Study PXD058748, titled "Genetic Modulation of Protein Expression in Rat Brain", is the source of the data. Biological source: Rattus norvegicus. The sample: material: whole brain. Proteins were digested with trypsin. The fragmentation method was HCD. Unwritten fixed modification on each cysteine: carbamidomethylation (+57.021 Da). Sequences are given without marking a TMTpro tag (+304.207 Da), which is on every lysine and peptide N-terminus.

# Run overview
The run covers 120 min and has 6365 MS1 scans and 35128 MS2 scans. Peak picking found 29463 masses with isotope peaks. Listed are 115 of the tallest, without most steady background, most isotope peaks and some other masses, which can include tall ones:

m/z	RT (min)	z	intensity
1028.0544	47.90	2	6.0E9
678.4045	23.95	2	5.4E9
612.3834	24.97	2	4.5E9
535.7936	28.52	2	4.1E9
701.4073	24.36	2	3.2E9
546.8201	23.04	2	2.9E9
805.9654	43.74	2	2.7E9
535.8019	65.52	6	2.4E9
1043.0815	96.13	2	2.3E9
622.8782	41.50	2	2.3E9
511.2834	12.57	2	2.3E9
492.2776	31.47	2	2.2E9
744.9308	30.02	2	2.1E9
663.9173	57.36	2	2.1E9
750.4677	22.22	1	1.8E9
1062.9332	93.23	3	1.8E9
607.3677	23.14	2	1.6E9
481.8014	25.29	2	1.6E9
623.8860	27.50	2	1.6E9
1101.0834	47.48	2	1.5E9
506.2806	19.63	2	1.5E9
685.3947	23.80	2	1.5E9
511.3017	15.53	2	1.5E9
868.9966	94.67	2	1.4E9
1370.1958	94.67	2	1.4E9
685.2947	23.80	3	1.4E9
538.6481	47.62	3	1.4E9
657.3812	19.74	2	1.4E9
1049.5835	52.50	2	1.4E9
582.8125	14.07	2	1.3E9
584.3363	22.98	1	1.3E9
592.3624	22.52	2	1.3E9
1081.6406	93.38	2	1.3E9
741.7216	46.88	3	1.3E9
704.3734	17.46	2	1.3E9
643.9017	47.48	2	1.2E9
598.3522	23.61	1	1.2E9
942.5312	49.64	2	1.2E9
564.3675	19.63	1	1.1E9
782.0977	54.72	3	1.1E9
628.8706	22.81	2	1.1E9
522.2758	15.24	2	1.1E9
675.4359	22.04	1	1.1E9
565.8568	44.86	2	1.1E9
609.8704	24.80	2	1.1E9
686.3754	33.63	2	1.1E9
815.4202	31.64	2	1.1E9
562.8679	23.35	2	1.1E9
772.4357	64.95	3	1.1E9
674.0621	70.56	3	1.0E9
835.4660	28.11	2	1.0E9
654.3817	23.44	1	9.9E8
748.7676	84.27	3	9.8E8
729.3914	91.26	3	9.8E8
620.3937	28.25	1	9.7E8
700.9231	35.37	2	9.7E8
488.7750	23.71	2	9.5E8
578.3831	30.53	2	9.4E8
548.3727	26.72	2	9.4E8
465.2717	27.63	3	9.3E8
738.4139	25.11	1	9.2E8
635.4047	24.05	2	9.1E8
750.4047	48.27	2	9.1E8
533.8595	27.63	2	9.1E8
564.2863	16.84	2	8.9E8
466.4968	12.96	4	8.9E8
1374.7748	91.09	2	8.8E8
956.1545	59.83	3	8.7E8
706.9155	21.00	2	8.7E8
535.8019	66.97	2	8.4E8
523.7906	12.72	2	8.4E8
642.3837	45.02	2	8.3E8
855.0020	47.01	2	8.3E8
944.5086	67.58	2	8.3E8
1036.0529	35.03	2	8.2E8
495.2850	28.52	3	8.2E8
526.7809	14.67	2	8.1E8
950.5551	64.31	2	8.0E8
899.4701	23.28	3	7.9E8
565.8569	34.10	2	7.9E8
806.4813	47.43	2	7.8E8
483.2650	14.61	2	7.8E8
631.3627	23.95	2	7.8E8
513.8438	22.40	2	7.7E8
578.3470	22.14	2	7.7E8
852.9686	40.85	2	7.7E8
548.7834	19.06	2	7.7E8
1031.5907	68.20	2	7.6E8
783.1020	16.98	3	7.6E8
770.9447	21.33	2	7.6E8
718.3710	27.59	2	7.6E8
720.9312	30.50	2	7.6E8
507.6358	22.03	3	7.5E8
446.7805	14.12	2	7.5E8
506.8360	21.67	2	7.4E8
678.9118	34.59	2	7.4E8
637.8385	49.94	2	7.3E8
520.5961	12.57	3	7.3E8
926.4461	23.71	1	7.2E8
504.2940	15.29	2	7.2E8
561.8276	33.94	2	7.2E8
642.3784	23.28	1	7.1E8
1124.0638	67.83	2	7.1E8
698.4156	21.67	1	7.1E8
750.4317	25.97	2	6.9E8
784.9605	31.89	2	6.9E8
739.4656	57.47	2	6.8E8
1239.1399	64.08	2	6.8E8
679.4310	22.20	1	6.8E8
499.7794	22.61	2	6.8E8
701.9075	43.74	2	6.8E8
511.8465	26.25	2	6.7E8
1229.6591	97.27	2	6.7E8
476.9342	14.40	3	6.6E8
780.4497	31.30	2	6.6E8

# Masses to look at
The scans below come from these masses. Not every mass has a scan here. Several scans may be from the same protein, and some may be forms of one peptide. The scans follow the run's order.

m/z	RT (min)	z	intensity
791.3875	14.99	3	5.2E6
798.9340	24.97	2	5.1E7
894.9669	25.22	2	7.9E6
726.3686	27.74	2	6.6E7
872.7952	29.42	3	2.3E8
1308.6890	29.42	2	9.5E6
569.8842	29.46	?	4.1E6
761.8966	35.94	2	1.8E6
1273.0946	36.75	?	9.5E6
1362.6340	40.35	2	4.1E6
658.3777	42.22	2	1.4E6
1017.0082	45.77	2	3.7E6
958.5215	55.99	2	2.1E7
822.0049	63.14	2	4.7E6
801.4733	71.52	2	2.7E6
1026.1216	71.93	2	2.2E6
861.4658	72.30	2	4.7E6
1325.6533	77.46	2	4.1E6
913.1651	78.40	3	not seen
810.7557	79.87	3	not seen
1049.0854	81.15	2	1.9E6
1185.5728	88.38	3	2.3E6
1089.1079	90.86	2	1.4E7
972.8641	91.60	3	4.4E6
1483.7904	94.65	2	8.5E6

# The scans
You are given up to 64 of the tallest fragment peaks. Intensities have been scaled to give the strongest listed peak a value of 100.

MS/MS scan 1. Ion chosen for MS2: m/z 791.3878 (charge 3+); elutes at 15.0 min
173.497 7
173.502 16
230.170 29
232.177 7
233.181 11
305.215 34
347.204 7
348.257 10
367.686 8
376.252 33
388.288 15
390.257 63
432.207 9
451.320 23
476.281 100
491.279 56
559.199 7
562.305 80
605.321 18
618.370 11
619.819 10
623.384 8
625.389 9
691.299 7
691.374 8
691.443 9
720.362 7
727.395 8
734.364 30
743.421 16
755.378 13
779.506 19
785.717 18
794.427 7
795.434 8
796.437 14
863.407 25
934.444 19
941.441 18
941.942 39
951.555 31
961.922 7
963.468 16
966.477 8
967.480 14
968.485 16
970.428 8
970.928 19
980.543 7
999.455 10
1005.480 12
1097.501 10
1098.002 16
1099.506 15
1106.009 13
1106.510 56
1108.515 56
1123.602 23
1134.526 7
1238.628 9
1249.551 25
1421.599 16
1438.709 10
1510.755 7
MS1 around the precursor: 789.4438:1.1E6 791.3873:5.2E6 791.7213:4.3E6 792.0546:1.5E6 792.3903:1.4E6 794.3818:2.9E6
Call: ADGGEEAAEDGDGDATRK, 99%
Annotated peaks: 476.28 is y6++; 562.31 is y8++; 390.26 is y4++; 491.28 is b2; 941.94 is y16++ M+1; 305.22 is tag ion; 376.25 is b1; 951.56 is y6; 734.36 is b5; 863.41 is b6; 1249.55 is b10; 451.32 is y1; 1123.60 is y8; 779.51 is y4; 934.44 is b7; 605.32 is b4; 785.72 is precursor-NH3+++; 941.44 is y16++; 1421.60 is b12; 755.38 is y12++; 1005.48 is b8; 1438.71 is y11; 348.26 is a1; 619.82 is y9++; 1238.63 is y9; 691.44 is y3-NH3; 1134.53 is b9

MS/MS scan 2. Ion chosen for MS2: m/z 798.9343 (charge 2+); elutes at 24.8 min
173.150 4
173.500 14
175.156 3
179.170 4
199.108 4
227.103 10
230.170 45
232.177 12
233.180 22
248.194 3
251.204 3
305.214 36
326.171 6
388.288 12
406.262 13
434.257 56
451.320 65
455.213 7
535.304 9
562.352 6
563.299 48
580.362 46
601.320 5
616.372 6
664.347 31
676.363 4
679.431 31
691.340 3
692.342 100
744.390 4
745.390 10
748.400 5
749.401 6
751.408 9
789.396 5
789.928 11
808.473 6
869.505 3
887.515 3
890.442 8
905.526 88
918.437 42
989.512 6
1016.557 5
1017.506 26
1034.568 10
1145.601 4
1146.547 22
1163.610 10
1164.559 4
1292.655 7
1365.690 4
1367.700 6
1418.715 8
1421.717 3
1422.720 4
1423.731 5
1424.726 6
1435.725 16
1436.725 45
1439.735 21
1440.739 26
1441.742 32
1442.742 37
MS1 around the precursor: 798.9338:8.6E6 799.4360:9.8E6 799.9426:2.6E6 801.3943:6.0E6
Call: EEEPEVEK, 99%
Annotated peaks: 692.34 is b3; 905.53 is y5; 451.32 is y1; 434.26 is b1; 563.30 is b2; 580.36 is y2; 918.44 is b5; 305.21 is tag ion; 664.35 is a3; 679.43 is y3; 1017.51 is b6; 1146.55 is b7; 406.26 is a1; 789.93 is precursor-H2O++; 227.10 is internal-EP; 1034.57 is y6; 1163.61 is y7; 535.30 is a2; 890.44 is a5; 455.21 is internal-EPEV; 562.35 is y2-H2O; 326.17 is internal-PEV; 989.51 is a6; 808.47 is y4; 789.40 is b4; 1016.56 is y6-H2O; 199.11 is internal-EP-CO; 1145.60 is y7-H2O; 887.52 is y5-H2O

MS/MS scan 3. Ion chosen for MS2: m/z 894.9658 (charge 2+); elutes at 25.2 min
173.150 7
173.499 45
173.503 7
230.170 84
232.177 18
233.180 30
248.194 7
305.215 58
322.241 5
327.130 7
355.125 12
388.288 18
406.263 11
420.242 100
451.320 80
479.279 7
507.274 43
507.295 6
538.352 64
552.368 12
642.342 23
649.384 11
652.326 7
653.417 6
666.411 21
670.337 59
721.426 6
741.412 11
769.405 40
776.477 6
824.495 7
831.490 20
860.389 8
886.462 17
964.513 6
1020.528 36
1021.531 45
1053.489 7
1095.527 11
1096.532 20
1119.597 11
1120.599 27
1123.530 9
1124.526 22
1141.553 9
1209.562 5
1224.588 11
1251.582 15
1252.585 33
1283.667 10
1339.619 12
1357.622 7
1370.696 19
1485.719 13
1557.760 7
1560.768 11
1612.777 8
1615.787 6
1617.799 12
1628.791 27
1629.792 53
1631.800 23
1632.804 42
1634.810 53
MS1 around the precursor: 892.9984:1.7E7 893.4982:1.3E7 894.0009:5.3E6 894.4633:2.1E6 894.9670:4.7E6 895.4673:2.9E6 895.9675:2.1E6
Call: DDLM[Oxidation]APCQSK, 35%; or none of these, 65%
Annotated peaks: 420.24 is b1; 451.32 is y1; 538.35 is y2; 305.22 is tag ion; 507.27 is a2; 666.41 is y3; 649.38 is y3-NH3

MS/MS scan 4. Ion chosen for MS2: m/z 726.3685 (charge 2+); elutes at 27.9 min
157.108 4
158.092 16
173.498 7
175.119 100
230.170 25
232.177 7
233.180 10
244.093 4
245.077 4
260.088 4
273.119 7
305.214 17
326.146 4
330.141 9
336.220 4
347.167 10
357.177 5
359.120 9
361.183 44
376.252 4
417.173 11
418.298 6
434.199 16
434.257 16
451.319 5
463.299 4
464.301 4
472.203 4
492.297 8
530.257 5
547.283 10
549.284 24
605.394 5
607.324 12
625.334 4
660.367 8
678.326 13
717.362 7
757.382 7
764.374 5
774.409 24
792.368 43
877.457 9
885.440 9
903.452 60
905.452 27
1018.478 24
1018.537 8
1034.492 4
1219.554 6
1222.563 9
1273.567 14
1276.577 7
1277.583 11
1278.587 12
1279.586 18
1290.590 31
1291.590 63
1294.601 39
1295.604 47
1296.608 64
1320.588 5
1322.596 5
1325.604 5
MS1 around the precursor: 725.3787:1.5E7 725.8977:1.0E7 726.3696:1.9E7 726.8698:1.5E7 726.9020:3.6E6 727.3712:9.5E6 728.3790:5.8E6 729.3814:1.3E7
Call: EDENILSGDR, 99%
Annotated peaks: 175.12 is y1; 903.45 is y8; 792.37 is b4; 905.45 is b5; 549.28 is b2; 1018.48 is y9; 774.41 is y7; 305.21 is tag ion; 434.20 is y4; 434.26 is b1; 158.09 is y1-NH3; 678.33 is b3; 417.17 is y4-NH3; 547.28 is y5; 347.17 is y3; 359.12 is internal-DEN; 330.14 is y3-NH3; 877.46 is a5; 885.44 is y8-H2O; 1018.54 is b6; 660.37 is y6; 273.12 is y2-NH3; 717.36 is precursor-H2O++; 757.38 is y7-NH3; 764.37 is a4; 357.18 is internal-ENI; 530.26 is y5-NH3; 472.20 is internal-DENI; 244.09 is internal-EN; 260.09 is internal-SGD; 245.08 is internal-DE; 157.11 is y1-H2O

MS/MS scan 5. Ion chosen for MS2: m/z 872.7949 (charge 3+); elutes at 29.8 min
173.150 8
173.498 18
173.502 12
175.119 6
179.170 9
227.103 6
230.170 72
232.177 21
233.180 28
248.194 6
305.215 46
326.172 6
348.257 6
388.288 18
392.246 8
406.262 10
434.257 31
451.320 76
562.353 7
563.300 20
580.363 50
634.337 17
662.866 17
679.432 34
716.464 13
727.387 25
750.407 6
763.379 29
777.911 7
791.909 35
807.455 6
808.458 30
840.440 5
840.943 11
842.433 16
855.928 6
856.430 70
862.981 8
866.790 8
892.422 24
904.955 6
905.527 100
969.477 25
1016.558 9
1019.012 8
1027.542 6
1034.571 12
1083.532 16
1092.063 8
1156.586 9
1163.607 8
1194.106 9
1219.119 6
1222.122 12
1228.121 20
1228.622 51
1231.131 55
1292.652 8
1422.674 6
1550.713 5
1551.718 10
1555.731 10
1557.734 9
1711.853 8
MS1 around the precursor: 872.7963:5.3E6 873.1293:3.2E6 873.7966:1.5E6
Relative to scan 2, this peptide measures about 1019.51 Da heavier. Shared peaks include scan 2's b1, b2, y1, y2, y3, y5, y6 and y7. Moved by the same mass: scan 2's b3 to 1711.85 (b9 here).
Call: EEAEEKEEEPEVEK, 99%
Annotated peaks: 905.53 is y5; 451.32 is y1; 856.43 is b9++; 580.36 is y2; 305.22 is tag ion; 791.91 is b8++; 679.43 is y3; 434.26 is b1; 763.38 is b4; 727.39 is b7++; 969.48 is b11++; 892.42 is b5; 563.30 is b2; 634.34 is b3; 662.87 is b6++; 1083.53 is b13++; 1034.57 is y6; 406.26 is a1; 1016.56 is y6-H2O; 1711.85 is b9; 862.98 is y9++; 1019.01 is b12++; 1292.65 is y8; 1092.06 is y13++; 1163.61 is y7; 866.79 is precursor-H2O+++; 562.35 is y2-H2O; 227.10 is internal-EP; 326.17 is internal-PEV; 1027.54 is y12++; 904.96 is b10++

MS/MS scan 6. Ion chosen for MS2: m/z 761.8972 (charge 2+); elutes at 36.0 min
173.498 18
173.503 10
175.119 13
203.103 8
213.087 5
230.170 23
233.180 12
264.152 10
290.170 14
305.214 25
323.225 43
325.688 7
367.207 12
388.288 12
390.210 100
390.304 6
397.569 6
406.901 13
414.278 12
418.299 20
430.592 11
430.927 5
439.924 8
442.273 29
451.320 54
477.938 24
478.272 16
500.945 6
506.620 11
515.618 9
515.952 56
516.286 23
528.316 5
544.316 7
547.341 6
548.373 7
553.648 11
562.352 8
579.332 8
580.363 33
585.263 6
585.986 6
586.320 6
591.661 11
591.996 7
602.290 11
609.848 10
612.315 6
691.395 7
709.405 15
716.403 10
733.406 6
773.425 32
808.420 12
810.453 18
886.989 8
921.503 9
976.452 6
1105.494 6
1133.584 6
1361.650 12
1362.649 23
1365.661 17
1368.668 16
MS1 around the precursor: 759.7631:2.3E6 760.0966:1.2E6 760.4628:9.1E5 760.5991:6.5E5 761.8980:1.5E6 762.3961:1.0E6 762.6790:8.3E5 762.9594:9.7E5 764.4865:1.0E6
Call: LECTLPDGTGR, 99%
Annotated peaks: 390.21 is y4; 305.21 is tag ion; 418.30 is b1; 175.12 is y1; 808.42 is b4; 602.29 is y6; 921.50 is b5; 1105.49 is y10; 547.34 is b2; 585.26 is y6-NH3; 1133.58 is b7; 976.45 is y9; 390.30 is a1

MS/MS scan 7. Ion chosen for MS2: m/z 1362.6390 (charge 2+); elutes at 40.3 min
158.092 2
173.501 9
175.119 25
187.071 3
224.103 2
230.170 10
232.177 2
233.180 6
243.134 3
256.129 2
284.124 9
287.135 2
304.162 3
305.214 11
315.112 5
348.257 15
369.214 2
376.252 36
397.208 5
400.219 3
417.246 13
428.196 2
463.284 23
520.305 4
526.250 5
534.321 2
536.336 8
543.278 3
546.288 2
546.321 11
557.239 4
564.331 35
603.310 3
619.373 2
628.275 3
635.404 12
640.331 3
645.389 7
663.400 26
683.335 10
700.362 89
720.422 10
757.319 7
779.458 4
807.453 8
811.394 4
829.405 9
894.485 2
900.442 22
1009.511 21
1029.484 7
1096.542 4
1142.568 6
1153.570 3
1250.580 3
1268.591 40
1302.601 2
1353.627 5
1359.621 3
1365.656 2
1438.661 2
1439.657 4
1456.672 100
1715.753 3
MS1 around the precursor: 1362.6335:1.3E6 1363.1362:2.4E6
Call: ASTVGSSDSGDPGCLEAEPGELER, 99%
Annotated peaks: 1456.67 is y13; 700.36 is y6; 1268.59 is b11; 376.25 is b1; 564.33 is b3; 663.40 is b4; 175.12 is y1; 463.28 is b2; 900.44 is y8; 1009.51 is b8; 348.26 is a1; 417.25 is y3; 635.40 is a4; 546.32 is b3-H2O; 305.21 is tag ion; 720.42 is b5; 683.34 is y6-NH3; 829.41 is y7; 284.12 is internal-EPG; 536.34 is a3; 807.45 is b6; 645.39 is b4-H2O; 1029.48 is y9; 1142.57 is y10; 397.21 is internal-PGEL; 315.11 is internal-PGC; 526.25 is internal-PGELE; 1353.63 is precursor-H2O++; 779.46 is a6; 811.39 is y7-H2O; 1096.54 is b9; 557.24 is internal-PGCLE; 1439.66 is y13-NH3; 400.22 is y3-NH3; 1359.62 is y12; 603.31 is y5; 1715.75 is y16; 1250.58 is b11-H2O; 304.16 is y2; 187.07 is internal-GE; 628.28 is internal-PGCLEA; 1153.57 is b10; 243.13 is internal-LE; 287.14 is y2-NH3; 1438.66 is y13-H2O; 158.09 is y1-NH3; 1302.60 is y11; 428.20 is internal-PGCL; 894.49 is b7; 546.29 is y4; 1365.66 is b12

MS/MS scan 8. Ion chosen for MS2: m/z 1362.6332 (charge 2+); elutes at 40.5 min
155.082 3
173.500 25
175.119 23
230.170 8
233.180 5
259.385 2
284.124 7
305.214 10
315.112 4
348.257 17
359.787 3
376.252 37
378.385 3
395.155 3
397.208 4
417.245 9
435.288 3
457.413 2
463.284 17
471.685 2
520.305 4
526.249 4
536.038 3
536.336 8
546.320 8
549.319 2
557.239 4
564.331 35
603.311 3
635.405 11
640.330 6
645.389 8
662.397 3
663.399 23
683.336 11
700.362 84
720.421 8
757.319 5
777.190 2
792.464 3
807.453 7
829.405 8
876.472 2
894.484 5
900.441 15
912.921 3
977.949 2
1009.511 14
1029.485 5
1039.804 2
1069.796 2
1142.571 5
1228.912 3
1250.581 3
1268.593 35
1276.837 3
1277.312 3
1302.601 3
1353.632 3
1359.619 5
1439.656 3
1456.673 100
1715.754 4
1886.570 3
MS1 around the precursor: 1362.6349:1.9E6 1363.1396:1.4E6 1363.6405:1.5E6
Same precursor as scan 7 and at about the same time. Recurring here: that scan's y7, y8, y9, y10, y11, y12, y13 and y16.
Call: ASTVGSSDSGDPGCLEAEPGELER, 99%
Annotated peaks: 1456.67 is y13; 700.36 is y6; 376.25 is b1; 564.33 is b3; 1268.59 is b11; 663.40 is b4; 175.12 is y1; 463.28 is b2; 348.26 is a1; 900.44 is y8; 1009.51 is b8; 683.34 is y6-NH3; 635.41 is a4; 305.21 is tag ion; 417.25 is y3; 829.41 is y7; 536.34 is a3; 546.32 is b3-H2O; 720.42 is b5; 645.39 is b4-H2O; 284.12 is internal-EPG; 807.45 is b6; 1029.49 is y9; 1142.57 is y10; 894.48 is b7; 1359.62 is y12; 397.21 is internal-PGEL; 557.24 is internal-PGCLE; 315.11 is internal-PGC; 526.25 is internal-PGELE; 1715.75 is y16; 435.29 is a2; 1353.63 is precursor-H2O++; 1250.58 is b11-H2O; 1439.66 is y13-NH3; 155.08 is internal-PG; 603.31 is y5; 1302.60 is y11; 876.47 is b7-H2O

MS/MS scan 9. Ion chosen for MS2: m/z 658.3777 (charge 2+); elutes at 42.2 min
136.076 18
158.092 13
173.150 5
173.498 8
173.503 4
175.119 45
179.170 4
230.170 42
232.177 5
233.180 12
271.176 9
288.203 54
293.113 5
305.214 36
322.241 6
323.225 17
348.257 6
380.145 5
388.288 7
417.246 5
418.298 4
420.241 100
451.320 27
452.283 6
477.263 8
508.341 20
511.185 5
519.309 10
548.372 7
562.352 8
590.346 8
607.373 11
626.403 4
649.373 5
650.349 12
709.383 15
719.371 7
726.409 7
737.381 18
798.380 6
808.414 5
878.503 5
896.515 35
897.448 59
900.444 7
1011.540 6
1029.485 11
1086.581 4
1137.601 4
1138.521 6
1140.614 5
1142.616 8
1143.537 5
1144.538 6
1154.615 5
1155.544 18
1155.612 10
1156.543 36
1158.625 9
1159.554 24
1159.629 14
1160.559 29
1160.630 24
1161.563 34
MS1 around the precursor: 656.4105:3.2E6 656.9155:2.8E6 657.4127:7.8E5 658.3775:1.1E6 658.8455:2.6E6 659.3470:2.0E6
Call: DGLSMGK, 95%
Annotated peaks: 420.24 is b1; 305.21 is tag ion; 896.52 is y6; 451.32 is y1; 508.34 is y2; 709.38 is y4-NH3; 590.35 is b3; 477.26 is b2; 562.35 is a3; 726.41 is y4; 878.50 is y6-H2O; 649.37 is precursor-H2O++; 808.41 is b5
Further peaks fit a co-eluting peptide: DVMSYELR (2+), giving 175.12 is y1; 288.20 is y2; 417.25 is y3; 519.31 is b2; 650.35 is b3; 737.38 is b4; 798.38 is y6; 897.45 is y7; 900.44 is b5; 1029.49 is b6

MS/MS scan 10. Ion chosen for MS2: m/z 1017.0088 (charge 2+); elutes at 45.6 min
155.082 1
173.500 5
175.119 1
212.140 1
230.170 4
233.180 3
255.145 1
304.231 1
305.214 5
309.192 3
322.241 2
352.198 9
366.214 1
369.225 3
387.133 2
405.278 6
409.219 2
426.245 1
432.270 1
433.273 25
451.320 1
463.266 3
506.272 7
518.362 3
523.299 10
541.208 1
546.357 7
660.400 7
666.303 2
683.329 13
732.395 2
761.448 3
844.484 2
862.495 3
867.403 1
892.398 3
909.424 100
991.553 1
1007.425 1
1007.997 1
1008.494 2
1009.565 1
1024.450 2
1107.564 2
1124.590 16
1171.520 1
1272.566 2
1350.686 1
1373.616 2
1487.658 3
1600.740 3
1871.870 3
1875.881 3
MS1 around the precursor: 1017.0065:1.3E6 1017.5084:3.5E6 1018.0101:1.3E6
Call: QLNTTFDPECPGPPR, 99%
Annotated peaks: 909.42 is y8; 433.27 is b1; 1124.59 is b7; 683.33 is y6; 523.30 is y5; 352.20 is y3-NH3; 660.40 is b3; 506.27 is y5-NH3; 546.36 is b2; 405.28 is a1; 305.21 is tag ion; 892.40 is y8-NH3; 1487.66 is y13; 369.23 is y3; 518.36 is a2; 862.50 is b5; 1600.74 is y14; 761.45 is b4; 1107.56 is b7-NH3; 1024.45 is y9; 844.48 is b5-H2O; 1373.62 is y12; 666.30 is y6-NH3; 1008.49 is precursor-NH3++; 409.22 is y4-NH3; 387.13 is internal-PEC; 1272.57 is y11; 541.21 is internal-PECPG; 175.12 is y1; 155.08 is internal-PG; 255.15 is y2-NH3; 1009.57 is b6; 1007.43 is y9-NH3; 426.25 is y4; 1008.00 is precursor-H2O++; 1350.69 is b9; 1171.52 is y10; 991.55 is b6-H2O

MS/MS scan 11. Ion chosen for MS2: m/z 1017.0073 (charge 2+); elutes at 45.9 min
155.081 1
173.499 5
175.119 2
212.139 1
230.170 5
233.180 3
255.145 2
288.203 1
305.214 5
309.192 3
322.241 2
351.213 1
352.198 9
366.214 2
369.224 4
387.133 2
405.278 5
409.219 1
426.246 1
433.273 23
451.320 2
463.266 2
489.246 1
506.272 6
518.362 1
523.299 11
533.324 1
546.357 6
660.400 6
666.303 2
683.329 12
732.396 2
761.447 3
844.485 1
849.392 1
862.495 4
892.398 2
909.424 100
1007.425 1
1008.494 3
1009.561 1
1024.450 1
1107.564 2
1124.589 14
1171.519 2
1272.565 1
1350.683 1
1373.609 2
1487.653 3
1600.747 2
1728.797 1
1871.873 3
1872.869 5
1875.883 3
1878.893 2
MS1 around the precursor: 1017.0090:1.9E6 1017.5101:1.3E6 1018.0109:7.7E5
Same precursor as scan 10 and at about the same time. Recurring here: scan 10's y6, y8, y9, y10, y11, y12, y13 and y14.
Call: QLNTTFDPECPGPPR, 99%
Annotated peaks: 909.42 is y8; 433.27 is b1; 1124.59 is b7; 683.33 is y6; 523.30 is y5; 352.20 is y3-NH3; 546.36 is b2; 506.27 is y5-NH3; 660.40 is b3; 405.28 is a1; 305.21 is tag ion; 369.22 is y3; 862.50 is b5; 761.45 is b4; 1008.49 is precursor-NH3++; 1487.65 is y13; 1107.56 is b7-NH3; 892.40 is y8-NH3; 666.30 is y6-NH3; 1600.75 is y14; 387.13 is internal-PEC; 1373.61 is y12; 175.12 is y1; 1171.52 is y10; 255.15 is y2-NH3; 1009.56 is b6; 155.08 is internal-PG; 1350.68 is b9; 1007.43 is y9-NH3; 351.21 is y3-H2O; 409.22 is y4-NH3; 844.49 is b5-H2O; 1024.45 is y9; 1272.57 is y11; 518.36 is a2; 426.25 is y4

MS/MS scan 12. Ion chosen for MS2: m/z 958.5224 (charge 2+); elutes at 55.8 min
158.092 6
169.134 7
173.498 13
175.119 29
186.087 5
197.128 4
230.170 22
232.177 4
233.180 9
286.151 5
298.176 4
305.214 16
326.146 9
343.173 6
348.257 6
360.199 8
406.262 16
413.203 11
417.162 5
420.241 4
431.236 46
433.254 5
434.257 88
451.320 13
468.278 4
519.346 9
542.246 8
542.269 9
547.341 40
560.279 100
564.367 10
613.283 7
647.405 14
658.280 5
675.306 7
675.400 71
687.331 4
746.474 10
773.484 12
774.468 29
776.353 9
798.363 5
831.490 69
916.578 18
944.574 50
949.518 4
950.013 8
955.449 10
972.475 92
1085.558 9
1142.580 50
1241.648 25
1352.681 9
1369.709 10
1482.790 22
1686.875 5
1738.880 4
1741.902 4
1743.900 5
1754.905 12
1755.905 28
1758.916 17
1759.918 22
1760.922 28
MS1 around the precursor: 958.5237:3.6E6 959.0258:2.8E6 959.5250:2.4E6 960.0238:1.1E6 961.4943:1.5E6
Call: ELQVGIPVTDEAGQR, 99%
Annotated peaks: 560.28 is y5; 972.48 is y9; 434.26 is b1; 675.40 is b3; 831.49 is b5; 944.57 is b6; 1142.58 is y11; 431.24 is y4; 547.34 is b2; 774.47 is b4; 175.12 is y1; 1241.65 is y12; 1482.79 is y14; 916.58 is a6; 406.26 is a1; 305.21 is tag ion; 647.41 is a3; 413.20 is internal-PVTD; 955.45 is y9-NH3; 746.47 is a4; 1369.71 is y13; 1085.56 is y10; 519.35 is a2; 776.35 is y7; 542.27 is y5-H2O; 1352.68 is y13-NH3; 542.25 is internal-PVTDE; 360.20 is y3; 950.01 is precursor-NH3++; 675.31 is y6; 169.13 is internal-PV-CO; 613.28 is internal-PVTDEA; 158.09 is y1-NH3; 343.17 is y3-NH3; 286.15 is y2-NH3; 417.16 is internal-TDEA; 186.09 is internal-GQ; 658.28 is y6-NH3; 949.52 is precursor-H2O++; 298.18 is internal-PVT; 197.13 is internal-PV

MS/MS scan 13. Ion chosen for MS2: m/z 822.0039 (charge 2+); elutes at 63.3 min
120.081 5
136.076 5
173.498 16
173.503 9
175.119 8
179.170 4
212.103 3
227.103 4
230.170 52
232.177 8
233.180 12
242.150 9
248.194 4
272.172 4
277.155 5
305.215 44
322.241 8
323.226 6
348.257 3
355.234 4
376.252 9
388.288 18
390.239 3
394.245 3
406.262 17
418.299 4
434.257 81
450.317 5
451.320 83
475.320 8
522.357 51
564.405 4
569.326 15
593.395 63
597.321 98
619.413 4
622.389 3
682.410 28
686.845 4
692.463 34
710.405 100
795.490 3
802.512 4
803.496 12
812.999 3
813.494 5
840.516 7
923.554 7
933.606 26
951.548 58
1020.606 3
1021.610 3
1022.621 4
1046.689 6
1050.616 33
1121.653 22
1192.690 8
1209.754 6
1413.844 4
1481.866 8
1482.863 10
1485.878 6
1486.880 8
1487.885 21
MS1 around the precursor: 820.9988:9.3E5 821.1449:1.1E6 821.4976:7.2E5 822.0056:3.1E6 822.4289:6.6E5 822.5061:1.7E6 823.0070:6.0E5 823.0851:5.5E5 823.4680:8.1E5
Call: EYIIQVAAK, 99%
Annotated peaks: 710.41 is b3; 597.32 is b2; 451.32 is y1; 434.26 is b1; 593.40 is y3; 951.55 is b5; 522.36 is y2; 305.22 is tag ion; 692.46 is y4; 1050.62 is b6; 682.41 is a3; 933.61 is y6; 1121.65 is b7; 406.26 is a1; 569.33 is a2; 803.50 is y5-NH3; 242.15 is internal-IQ; 1192.69 is b8; 923.55 is a5; 1046.69 is y7; 1209.75 is y8; 277.16 is internal-YI; 813.49 is precursor-NH3++; 136.08 is immonium Y; 1022.62 is a6; 355.23 is internal-IIQ; 813.00 is precursor-H2O++; 390.24 is internal-YII

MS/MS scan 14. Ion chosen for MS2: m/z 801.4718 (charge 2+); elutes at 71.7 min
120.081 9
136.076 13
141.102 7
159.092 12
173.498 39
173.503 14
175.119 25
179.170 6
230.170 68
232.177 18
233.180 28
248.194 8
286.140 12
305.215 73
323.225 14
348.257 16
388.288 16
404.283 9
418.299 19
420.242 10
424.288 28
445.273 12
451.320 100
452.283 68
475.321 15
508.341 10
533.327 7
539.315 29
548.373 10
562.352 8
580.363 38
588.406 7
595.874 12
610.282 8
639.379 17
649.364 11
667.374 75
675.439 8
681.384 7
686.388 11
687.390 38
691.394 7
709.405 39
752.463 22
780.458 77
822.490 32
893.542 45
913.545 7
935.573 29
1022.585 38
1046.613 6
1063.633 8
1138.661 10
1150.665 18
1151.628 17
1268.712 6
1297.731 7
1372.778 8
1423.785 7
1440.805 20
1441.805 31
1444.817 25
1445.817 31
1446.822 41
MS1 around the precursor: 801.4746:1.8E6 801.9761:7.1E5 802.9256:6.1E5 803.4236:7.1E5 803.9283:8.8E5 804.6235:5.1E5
Call: FSQLLEEK, 99%
Annotated peaks: 451.32 is y1; 780.46 is b4; 667.37 is b3; 305.22 is tag ion; 452.28 is b1; 893.54 is b5; 709.41 is y3; 580.36 is y2; 1022.59 is b6; 822.49 is y4; 935.57 is y5; 539.32 is b2; 424.29 is a1; 752.46 is a4; 1150.67 is y7; 1151.63 is b7; 639.38 is a3; 649.36 is b3-H2O; 120.08 is immonium F; 1063.63 is y6; 562.35 is y2-H2O; 691.39 is y3-H2O; 1046.61 is y6-NH3

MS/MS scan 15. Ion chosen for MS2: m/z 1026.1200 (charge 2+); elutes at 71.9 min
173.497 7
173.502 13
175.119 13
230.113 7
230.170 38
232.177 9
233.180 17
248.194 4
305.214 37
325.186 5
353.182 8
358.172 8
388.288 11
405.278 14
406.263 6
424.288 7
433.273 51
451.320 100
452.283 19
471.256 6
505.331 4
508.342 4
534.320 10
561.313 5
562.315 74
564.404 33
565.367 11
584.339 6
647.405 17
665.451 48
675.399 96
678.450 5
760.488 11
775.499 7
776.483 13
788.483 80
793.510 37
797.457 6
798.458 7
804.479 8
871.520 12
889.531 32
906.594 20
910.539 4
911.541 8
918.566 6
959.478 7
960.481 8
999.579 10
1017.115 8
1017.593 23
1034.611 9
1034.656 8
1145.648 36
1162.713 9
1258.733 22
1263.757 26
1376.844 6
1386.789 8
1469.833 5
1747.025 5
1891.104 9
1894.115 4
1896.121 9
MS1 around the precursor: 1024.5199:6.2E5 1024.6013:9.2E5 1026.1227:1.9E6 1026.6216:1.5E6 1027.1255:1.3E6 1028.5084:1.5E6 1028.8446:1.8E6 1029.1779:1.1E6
Call: QELITQQIQTLK, 99%
Annotated peaks: 451.32 is y1; 675.40 is b3; 788.48 is b4; 562.32 is b2; 433.27 is b1; 665.45 is y3; 793.51 is y4; 305.21 is tag ion; 1145.65 is b7; 564.40 is y2; 889.53 is b5; 1263.76 is y8; 1017.59 is b6; 1258.73 is b8; 906.59 is y5; 647.41 is a3; 405.28 is a1; 776.48 is y4-NH3; 871.52 is b5-H2O; 760.49 is a4; 534.32 is a2; 999.58 is b6-H2O; 1162.71 is y7; 1034.66 is y6; 358.17 is internal-TQQ; 1386.79 is b9; 1017.12 is precursor-H2O++; 775.50 is y4-H2O; 230.11 is internal-TQ; 471.26 is internal-ITQQ; 1376.84 is y9; 1469.83 is b10-H2O

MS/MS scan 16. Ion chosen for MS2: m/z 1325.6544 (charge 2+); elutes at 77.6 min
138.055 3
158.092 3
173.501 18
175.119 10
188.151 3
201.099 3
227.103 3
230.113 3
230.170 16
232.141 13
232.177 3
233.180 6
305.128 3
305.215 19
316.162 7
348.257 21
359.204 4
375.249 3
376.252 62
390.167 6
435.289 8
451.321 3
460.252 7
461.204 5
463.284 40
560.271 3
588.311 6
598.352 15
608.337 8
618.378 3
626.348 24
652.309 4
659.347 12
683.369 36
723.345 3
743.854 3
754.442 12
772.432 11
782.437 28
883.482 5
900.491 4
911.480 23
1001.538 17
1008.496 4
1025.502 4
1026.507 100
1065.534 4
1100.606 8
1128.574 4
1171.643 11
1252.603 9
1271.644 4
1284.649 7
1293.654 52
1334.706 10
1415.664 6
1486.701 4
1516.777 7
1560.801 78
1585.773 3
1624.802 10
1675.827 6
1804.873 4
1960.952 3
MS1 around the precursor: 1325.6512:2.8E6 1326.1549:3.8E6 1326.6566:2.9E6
Call: ASYGVEDPEYAVTQLAQTTM[Oxidation]R, 99%
Annotated peaks: 1026.51 is b7; 1560.80 is y14-CH4SO; 376.25 is b1; 1293.65 is precursor-CH4SO++; 463.28 is b2; 683.37 is b4; 782.44 is b5; 626.35 is b3; 911.48 is b6; 348.26 is a1; 305.22 is tag ion; 1001.54 is y9-CH4SO; 598.35 is a3; 754.44 is a5; 659.35 is y6-CH4SO; 1171.64 is y11-CH4SO; 772.43 is y7-CH4SO; 175.12 is y1; 1334.71 is y12-CH4SO; 1624.80 is y14; 1252.60 is b9; 435.29 is a2; 608.34 is b3-H2O; 1100.61 is y10-CH4SO; 460.25 is y4-CH4SO; 1675.83 is y15-CH4SO; 390.17 is internal-PEY; 1415.66 is b10; 588.31 is y5-CH4SO; 883.48 is a6; 461.20 is internal-PEYA; 359.20 is y3-CH4SO; 1065.53 is y9; 900.49 is y8-CH4SO; 1804.87 is y16-CH4SO; 1008.50 is b7-H2O; 652.31 is y5; 1486.70 is b11; 305.13 is y2-NH3; 560.27 is internal-PEYAV; 227.10 is internal-PE; 723.35 is y6; 158.09 is y1-NH3; 1585.77 is b12; 230.11 is internal-TQ; 1960.95 is y18-CH4SO

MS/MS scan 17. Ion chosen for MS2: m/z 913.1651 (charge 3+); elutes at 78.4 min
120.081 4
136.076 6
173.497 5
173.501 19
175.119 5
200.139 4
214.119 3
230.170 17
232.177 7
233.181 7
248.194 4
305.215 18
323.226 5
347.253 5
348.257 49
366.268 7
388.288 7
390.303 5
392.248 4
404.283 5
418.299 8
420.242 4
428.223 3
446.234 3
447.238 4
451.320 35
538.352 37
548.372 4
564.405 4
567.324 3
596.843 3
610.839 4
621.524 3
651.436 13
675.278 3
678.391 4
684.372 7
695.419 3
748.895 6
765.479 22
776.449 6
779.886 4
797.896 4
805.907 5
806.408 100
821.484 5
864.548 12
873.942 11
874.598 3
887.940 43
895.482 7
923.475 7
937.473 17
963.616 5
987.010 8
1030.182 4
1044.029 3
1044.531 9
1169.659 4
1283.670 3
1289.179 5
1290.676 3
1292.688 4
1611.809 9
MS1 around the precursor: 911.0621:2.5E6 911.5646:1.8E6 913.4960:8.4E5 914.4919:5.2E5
Call: SFRPAAQASFEDYVVNISK, 99%
Annotated peaks: 806.41 is b12++; 887.94 is b13++; 538.35 is y2; 451.32 is y1; 765.48 is y4; 305.22 is tag ion; 937.47 is b14++; 651.44 is y3; 864.55 is y5; 1611.81 is b12; 987.01 is b15++; 684.37 is b10++; 136.08 is immonium Y; 748.90 is b11++; 963.62 is y6; 610.84 is b9++; 797.90 is b12-NH3++; 120.08 is immonium F; 392.25 is b1; 678.39 is b3-NH3; 214.12 is internal-VN; 1044.03 is b16++; 695.42 is b3; 567.32 is b8++

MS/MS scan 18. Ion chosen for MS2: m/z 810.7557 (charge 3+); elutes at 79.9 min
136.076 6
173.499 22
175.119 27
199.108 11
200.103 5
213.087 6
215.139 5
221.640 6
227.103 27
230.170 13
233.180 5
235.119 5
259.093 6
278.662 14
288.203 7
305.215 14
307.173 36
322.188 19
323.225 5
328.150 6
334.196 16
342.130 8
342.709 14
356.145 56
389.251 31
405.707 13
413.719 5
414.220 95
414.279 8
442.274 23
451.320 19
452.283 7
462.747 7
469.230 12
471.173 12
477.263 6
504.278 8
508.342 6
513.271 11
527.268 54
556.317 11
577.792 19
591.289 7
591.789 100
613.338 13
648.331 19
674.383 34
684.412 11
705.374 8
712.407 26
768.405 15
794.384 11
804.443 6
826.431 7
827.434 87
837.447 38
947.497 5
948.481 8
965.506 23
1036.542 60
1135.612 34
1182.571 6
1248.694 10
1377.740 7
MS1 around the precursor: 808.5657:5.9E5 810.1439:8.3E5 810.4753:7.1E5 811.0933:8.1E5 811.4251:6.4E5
Call: HNGVDPEEIVAQYGIDTIR, 99%
Annotated peaks: 591.79 is b8++; 414.22 is b5++; 827.43 is b5; 1036.54 is y9; 356.15 is internal-PEE; 527.27 is b7++; 837.45 is y7; 307.17 is b3++; 1135.61 is y10; 674.38 is y6; 389.25 is y3; 175.12 is y1; 227.10 is internal-PE; 712.41 is b4; 965.51 is y8; 442.27 is b1; 648.33 is b9++; 305.22 is tag ion; 278.66 is b2++; 405.71 is b5-NH3++; 613.34 is b3; 469.23 is internal-PEEI; 471.17 is internal-DPEE; 199.11 is internal-PE-CO; 556.32 is b2; 684.41 is a4; 1248.69 is y11; 504.28 is y4; 342.13 is internal-DPE; 948.48 is y8-NH3; 414.28 is a1; 462.75 is b6++; 288.20 is y2; 1377.74 is y12; 1182.57 is b8; 259.09 is internal-EE; 136.08 is immonium Y; 221.64 is b1++; 213.09 is internal-DP; 215.14 is internal-TI; 947.50 is y8-H2O; 200.10 is internal-AQ

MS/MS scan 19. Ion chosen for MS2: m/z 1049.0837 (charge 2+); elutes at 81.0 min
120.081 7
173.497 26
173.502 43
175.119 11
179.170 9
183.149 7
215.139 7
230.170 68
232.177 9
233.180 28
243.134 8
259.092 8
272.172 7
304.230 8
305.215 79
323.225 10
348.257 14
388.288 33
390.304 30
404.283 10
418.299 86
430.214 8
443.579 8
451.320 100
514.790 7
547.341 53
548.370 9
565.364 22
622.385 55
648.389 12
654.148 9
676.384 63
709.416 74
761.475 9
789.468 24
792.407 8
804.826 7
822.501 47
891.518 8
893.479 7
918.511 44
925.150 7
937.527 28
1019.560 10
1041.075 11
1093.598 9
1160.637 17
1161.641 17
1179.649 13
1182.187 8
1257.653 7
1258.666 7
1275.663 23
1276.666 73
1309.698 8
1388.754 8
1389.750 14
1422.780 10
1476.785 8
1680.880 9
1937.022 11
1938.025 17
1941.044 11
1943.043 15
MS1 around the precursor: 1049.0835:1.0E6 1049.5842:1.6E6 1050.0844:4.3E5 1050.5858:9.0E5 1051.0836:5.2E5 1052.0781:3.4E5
Call: LEELEEIDISGNK, 99%
Annotated peaks: 451.32 is y1; 418.30 is b1; 305.22 is tag ion; 709.42 is y4; 676.38 is b3; 622.39 is y3; 547.34 is b2; 822.50 is y5; 918.51 is b5; 390.30 is a1; 937.53 is y6; 789.47 is b4; 1275.66 is b8; 565.36 is y2; 1161.64 is y8-H2O; 1160.64 is b7; 1179.65 is y8; 648.39 is a3; 761.48 is a4; 243.13 is internal-EL; 1388.75 is b9; 259.09 is internal-EE; 1258.67 is b8-H2O M+1; 215.14 is internal-EL-CO; 1257.65 is b8-H2O

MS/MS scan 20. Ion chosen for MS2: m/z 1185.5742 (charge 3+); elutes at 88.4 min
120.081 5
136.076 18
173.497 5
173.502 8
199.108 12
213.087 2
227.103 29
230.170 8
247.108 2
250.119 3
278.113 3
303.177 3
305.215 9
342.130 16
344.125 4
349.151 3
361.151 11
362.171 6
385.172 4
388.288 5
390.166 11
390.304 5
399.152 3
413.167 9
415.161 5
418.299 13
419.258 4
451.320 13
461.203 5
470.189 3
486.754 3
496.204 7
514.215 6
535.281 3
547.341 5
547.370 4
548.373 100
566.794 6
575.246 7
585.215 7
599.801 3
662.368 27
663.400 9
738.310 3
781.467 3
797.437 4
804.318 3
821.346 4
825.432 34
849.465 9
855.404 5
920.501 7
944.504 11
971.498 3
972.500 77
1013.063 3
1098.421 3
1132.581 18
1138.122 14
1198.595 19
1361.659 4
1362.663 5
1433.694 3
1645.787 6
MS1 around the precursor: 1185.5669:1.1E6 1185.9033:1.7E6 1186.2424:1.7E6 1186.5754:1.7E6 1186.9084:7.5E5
Call: IEDYFPEYANYTVPEDATPDAGEDPK, 99%
Annotated peaks: 548.37 is y2; 972.50 is b5; 825.43 is b4; 227.10 is internal-PE; 662.37 is b3; 1198.60 is b7; 136.08 is immonium Y; 1132.58 is y8; 342.13 is internal-PED; 418.30 is b1; 451.32 is y1; 199.11 is internal-TP; 390.17 is internal-PEY; 944.50 is a5; 413.17 is internal-PEDA; 305.22 is tag ion; 663.40 is y3; 849.47 is y5; 920.50 is y6; 585.22 is internal-PDAGED; 575.25 is internal-PEYAN; 1645.79 is y13; 514.22 is internal-PEDAT; 566.79 is y8++; 390.30 is a1; 547.34 is b2; 120.08 is immonium F; 1362.66 is b8 M+1; 461.20 is internal-PEYA; 1361.66 is b8; 797.44 is a4; 385.17 is internal-DATP; 470.19 is internal-PDAGE; 250.12 is internal-NY-CO; 278.11 is internal-NY; 349.15 is internal-YAN; 399.15 is internal-GEDP; 738.31 is internal-PEYANY; 213.09 is internal-PD

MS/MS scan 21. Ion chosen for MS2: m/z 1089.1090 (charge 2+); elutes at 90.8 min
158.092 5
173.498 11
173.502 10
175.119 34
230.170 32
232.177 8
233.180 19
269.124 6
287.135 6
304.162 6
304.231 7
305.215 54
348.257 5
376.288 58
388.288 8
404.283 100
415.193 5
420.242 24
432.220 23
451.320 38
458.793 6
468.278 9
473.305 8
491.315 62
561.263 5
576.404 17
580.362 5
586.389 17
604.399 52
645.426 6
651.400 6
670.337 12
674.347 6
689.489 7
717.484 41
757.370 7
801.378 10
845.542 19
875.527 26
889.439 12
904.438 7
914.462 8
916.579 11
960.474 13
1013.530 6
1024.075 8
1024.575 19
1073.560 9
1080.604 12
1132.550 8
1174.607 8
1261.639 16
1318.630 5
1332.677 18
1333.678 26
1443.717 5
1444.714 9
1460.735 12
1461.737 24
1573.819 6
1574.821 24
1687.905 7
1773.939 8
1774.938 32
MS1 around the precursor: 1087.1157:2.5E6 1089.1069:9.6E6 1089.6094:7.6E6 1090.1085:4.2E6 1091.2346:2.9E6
Call: VSLLQASTLASQLEQER, 99%
Annotated peaks: 404.28 is b1; 491.32 is b2; 376.29 is a1; 305.22 is tag ion; 604.40 is b3; 717.48 is b4; 175.12 is y1; 1333.68 is y12 M+1; 432.22 is y3; 845.54 is b5; 1332.68 is y12; 586.39 is b3-H2O; 576.40 is a3; 1261.64 is y11; 960.47 is y8; 1080.60 is precursor-NH3++; 1460.74 is y13; 889.44 is y7; 916.58 is b6; 1073.56 is y9; 1174.61 is y10; 473.31 is b2-H2O; 1773.94 is y16; 689.49 is a4; 1573.82 is y14; 304.16 is y2; 674.35 is y5; 287.14 is y2-NH3; 561.26 is y4; 415.19 is y3-NH3; 1443.72 is y13-NH3; 158.09 is y1-NH3

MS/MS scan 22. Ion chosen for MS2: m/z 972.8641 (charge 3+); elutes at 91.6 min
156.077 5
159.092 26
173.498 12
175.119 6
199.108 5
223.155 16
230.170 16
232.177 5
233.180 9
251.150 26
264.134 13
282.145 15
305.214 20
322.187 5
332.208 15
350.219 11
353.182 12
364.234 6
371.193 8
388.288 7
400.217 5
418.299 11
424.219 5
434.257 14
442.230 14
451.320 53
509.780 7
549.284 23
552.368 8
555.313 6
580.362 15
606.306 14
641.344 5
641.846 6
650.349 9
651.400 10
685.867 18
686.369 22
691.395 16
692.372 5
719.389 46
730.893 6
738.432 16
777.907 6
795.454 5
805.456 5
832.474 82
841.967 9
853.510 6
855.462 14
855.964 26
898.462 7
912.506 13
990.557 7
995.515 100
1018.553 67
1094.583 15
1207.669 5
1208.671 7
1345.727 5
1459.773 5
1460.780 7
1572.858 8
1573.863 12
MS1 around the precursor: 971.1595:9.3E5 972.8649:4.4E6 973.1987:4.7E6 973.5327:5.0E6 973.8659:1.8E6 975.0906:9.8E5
Call: EDGIIWPTTAALHLVPCSAEK, 99%
Annotated peaks: 995.52 is y6; 832.47 is b5; 1018.55 is b6; 451.32 is y1; 719.39 is b4; 855.96 is b13++ M+1; 159.09 is immonium W; 251.15 is internal-LH; 549.28 is b2; 305.21 is tag ion; 691.40 is a4; 223.16 is internal-LH-CO; 738.43 is y4; 1094.58 is y7; 580.36 is y2; 855.46 is b13++; 442.23 is internal-PTTAA; 606.31 is b3; 434.26 is b1; 1573.86 is b12 M+1; 350.22 is internal-HLV; 651.40 is y3; 841.97 is y13-H2O++; 371.19 is internal-PTTA; 1572.86 is b12; 990.56 is a6; 898.46 is y5; 1460.78 is b11 M+1; 1208.67 is y8 M+1; 555.31 is internal-PTTAAL; 364.23 is internal-LHL; 1459.77 is b11; 199.11 is internal-PT; 1207.67 is y8; 322.19 is internal-ALH

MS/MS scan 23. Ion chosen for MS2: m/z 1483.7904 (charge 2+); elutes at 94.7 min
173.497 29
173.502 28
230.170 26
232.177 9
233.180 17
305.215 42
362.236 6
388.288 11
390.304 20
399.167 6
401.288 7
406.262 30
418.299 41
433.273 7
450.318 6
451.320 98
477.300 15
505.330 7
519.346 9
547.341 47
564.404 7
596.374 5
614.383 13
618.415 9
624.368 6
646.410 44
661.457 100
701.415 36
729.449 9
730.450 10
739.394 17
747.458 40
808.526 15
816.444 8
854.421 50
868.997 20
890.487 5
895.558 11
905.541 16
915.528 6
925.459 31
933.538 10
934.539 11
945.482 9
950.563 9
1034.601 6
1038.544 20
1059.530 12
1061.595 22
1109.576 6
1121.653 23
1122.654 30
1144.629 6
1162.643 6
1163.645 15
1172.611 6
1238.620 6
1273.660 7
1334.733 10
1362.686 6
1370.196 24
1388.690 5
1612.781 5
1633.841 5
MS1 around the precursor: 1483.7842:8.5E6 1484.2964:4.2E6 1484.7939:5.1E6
Call: LEVTWQTPSTWPDPESFPLK, 99%
Annotated peaks: 661.46 is y3; 451.32 is y1; 547.34 is b2; 646.41 is b3; 305.22 is tag ion; 418.30 is b1; 747.46 is b4; 1122.65 is y7 M+1; 1121.65 is y7; 1061.60 is b6; 390.30 is a1; 905.54 is a5; 808.53 is y4; 934.54 is b5 M+1; 895.56 is y5; 933.54 is b5; 729.45 is b4-H2O; 519.35 is a2; 618.42 is a3; 564.40 is y2; 1144.63 is b7-H2O; 915.53 is b5-H2O; 1162.64 is b7; 399.17 is internal-WPD; 1633.84 is b11

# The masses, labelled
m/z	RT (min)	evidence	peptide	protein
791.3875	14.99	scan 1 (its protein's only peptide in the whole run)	ADGGEEAAEDGDGDATRK	Dkc1 (rests on one peptide)
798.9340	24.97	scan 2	EEEPEVEK	Nefm
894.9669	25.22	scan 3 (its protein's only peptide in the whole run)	DDLM[Oxidation]APCQSK (only a guess)	Rab11fip1, if the peptide is right (rests on one peptide)
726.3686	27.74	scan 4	EDENILSGDR	Mprip
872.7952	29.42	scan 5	EEAEEKEEEPEVEK	Nefm
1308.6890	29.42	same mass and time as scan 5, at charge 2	EEAEEKEEEPEVEK	Nefm
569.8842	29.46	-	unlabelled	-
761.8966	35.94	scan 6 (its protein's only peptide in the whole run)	LECTLPDGTGR	Nid2 (rests on one peptide)
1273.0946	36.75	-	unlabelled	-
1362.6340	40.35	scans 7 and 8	ASTVGSSDSGDPGCLEAEPGELER	Mprip
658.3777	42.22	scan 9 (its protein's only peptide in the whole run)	DGLSMGK	Col8a1 (rests on one peptide)
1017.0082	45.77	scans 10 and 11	QLNTTFDPECPGPPR	Plcd3
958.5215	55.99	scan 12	ELQVGIPVTDEAGQR	Sfxn3
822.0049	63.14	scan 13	EYIIQVAAK	Cntfr
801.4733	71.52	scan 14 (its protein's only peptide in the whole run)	FSQLLEEK	Golgb1 (rests on one peptide)
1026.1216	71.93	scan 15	QELITQQIQTLK	Mprip
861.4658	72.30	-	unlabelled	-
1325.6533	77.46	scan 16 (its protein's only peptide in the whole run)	ASYGVEDPEYAVTQLAQTTM[Oxidation]R	Stoml2 (rests on one peptide)
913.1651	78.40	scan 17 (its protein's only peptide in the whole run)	SFRPAAQASFEDYVVNISK	Trim36 (rests on one peptide)
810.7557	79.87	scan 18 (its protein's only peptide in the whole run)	HNGVDPEEIVAQYGIDTIR	Lars2 (rests on one peptide)
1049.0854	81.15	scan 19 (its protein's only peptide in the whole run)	LEELEEIDISGNK	Phlpp1 (rests on one peptide)
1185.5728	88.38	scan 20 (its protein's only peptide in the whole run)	IEDYFPEYANYTVPEDATPDAGEDPK	Gnal (rests on one peptide)
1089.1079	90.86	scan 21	VSLLQASTLASQLEQER	Mprip
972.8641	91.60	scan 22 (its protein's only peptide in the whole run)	EDGIIWPTTAALHLVPCSAEK	Prmt2 (rests on one peptide)
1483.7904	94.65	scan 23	LEVTWQTPSTWPDPESFPLK	Cntfr

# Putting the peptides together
- Scans 2 and 5: 2 peptides of Neurofilament medium polypeptide (Nefm, P12839). These scans cover residues 489-502 of its 846 residues.
- Scans 4, 7, 8, 15 and 21: 4 peptides of Myosin phosphatase Rho interacting protein (Mprip, A0A0G2JUR5). These scans cover residues 251-260, 681-704, 875-886 and 1434-1450 of its 2428 residues.
- Scans 13 and 23: 2 peptides of Ciliary neurotrophic factor receptor subunit alpha (Cntfr, Q08406). These scans cover residues 222-241 and 275-283 of its 372 residues.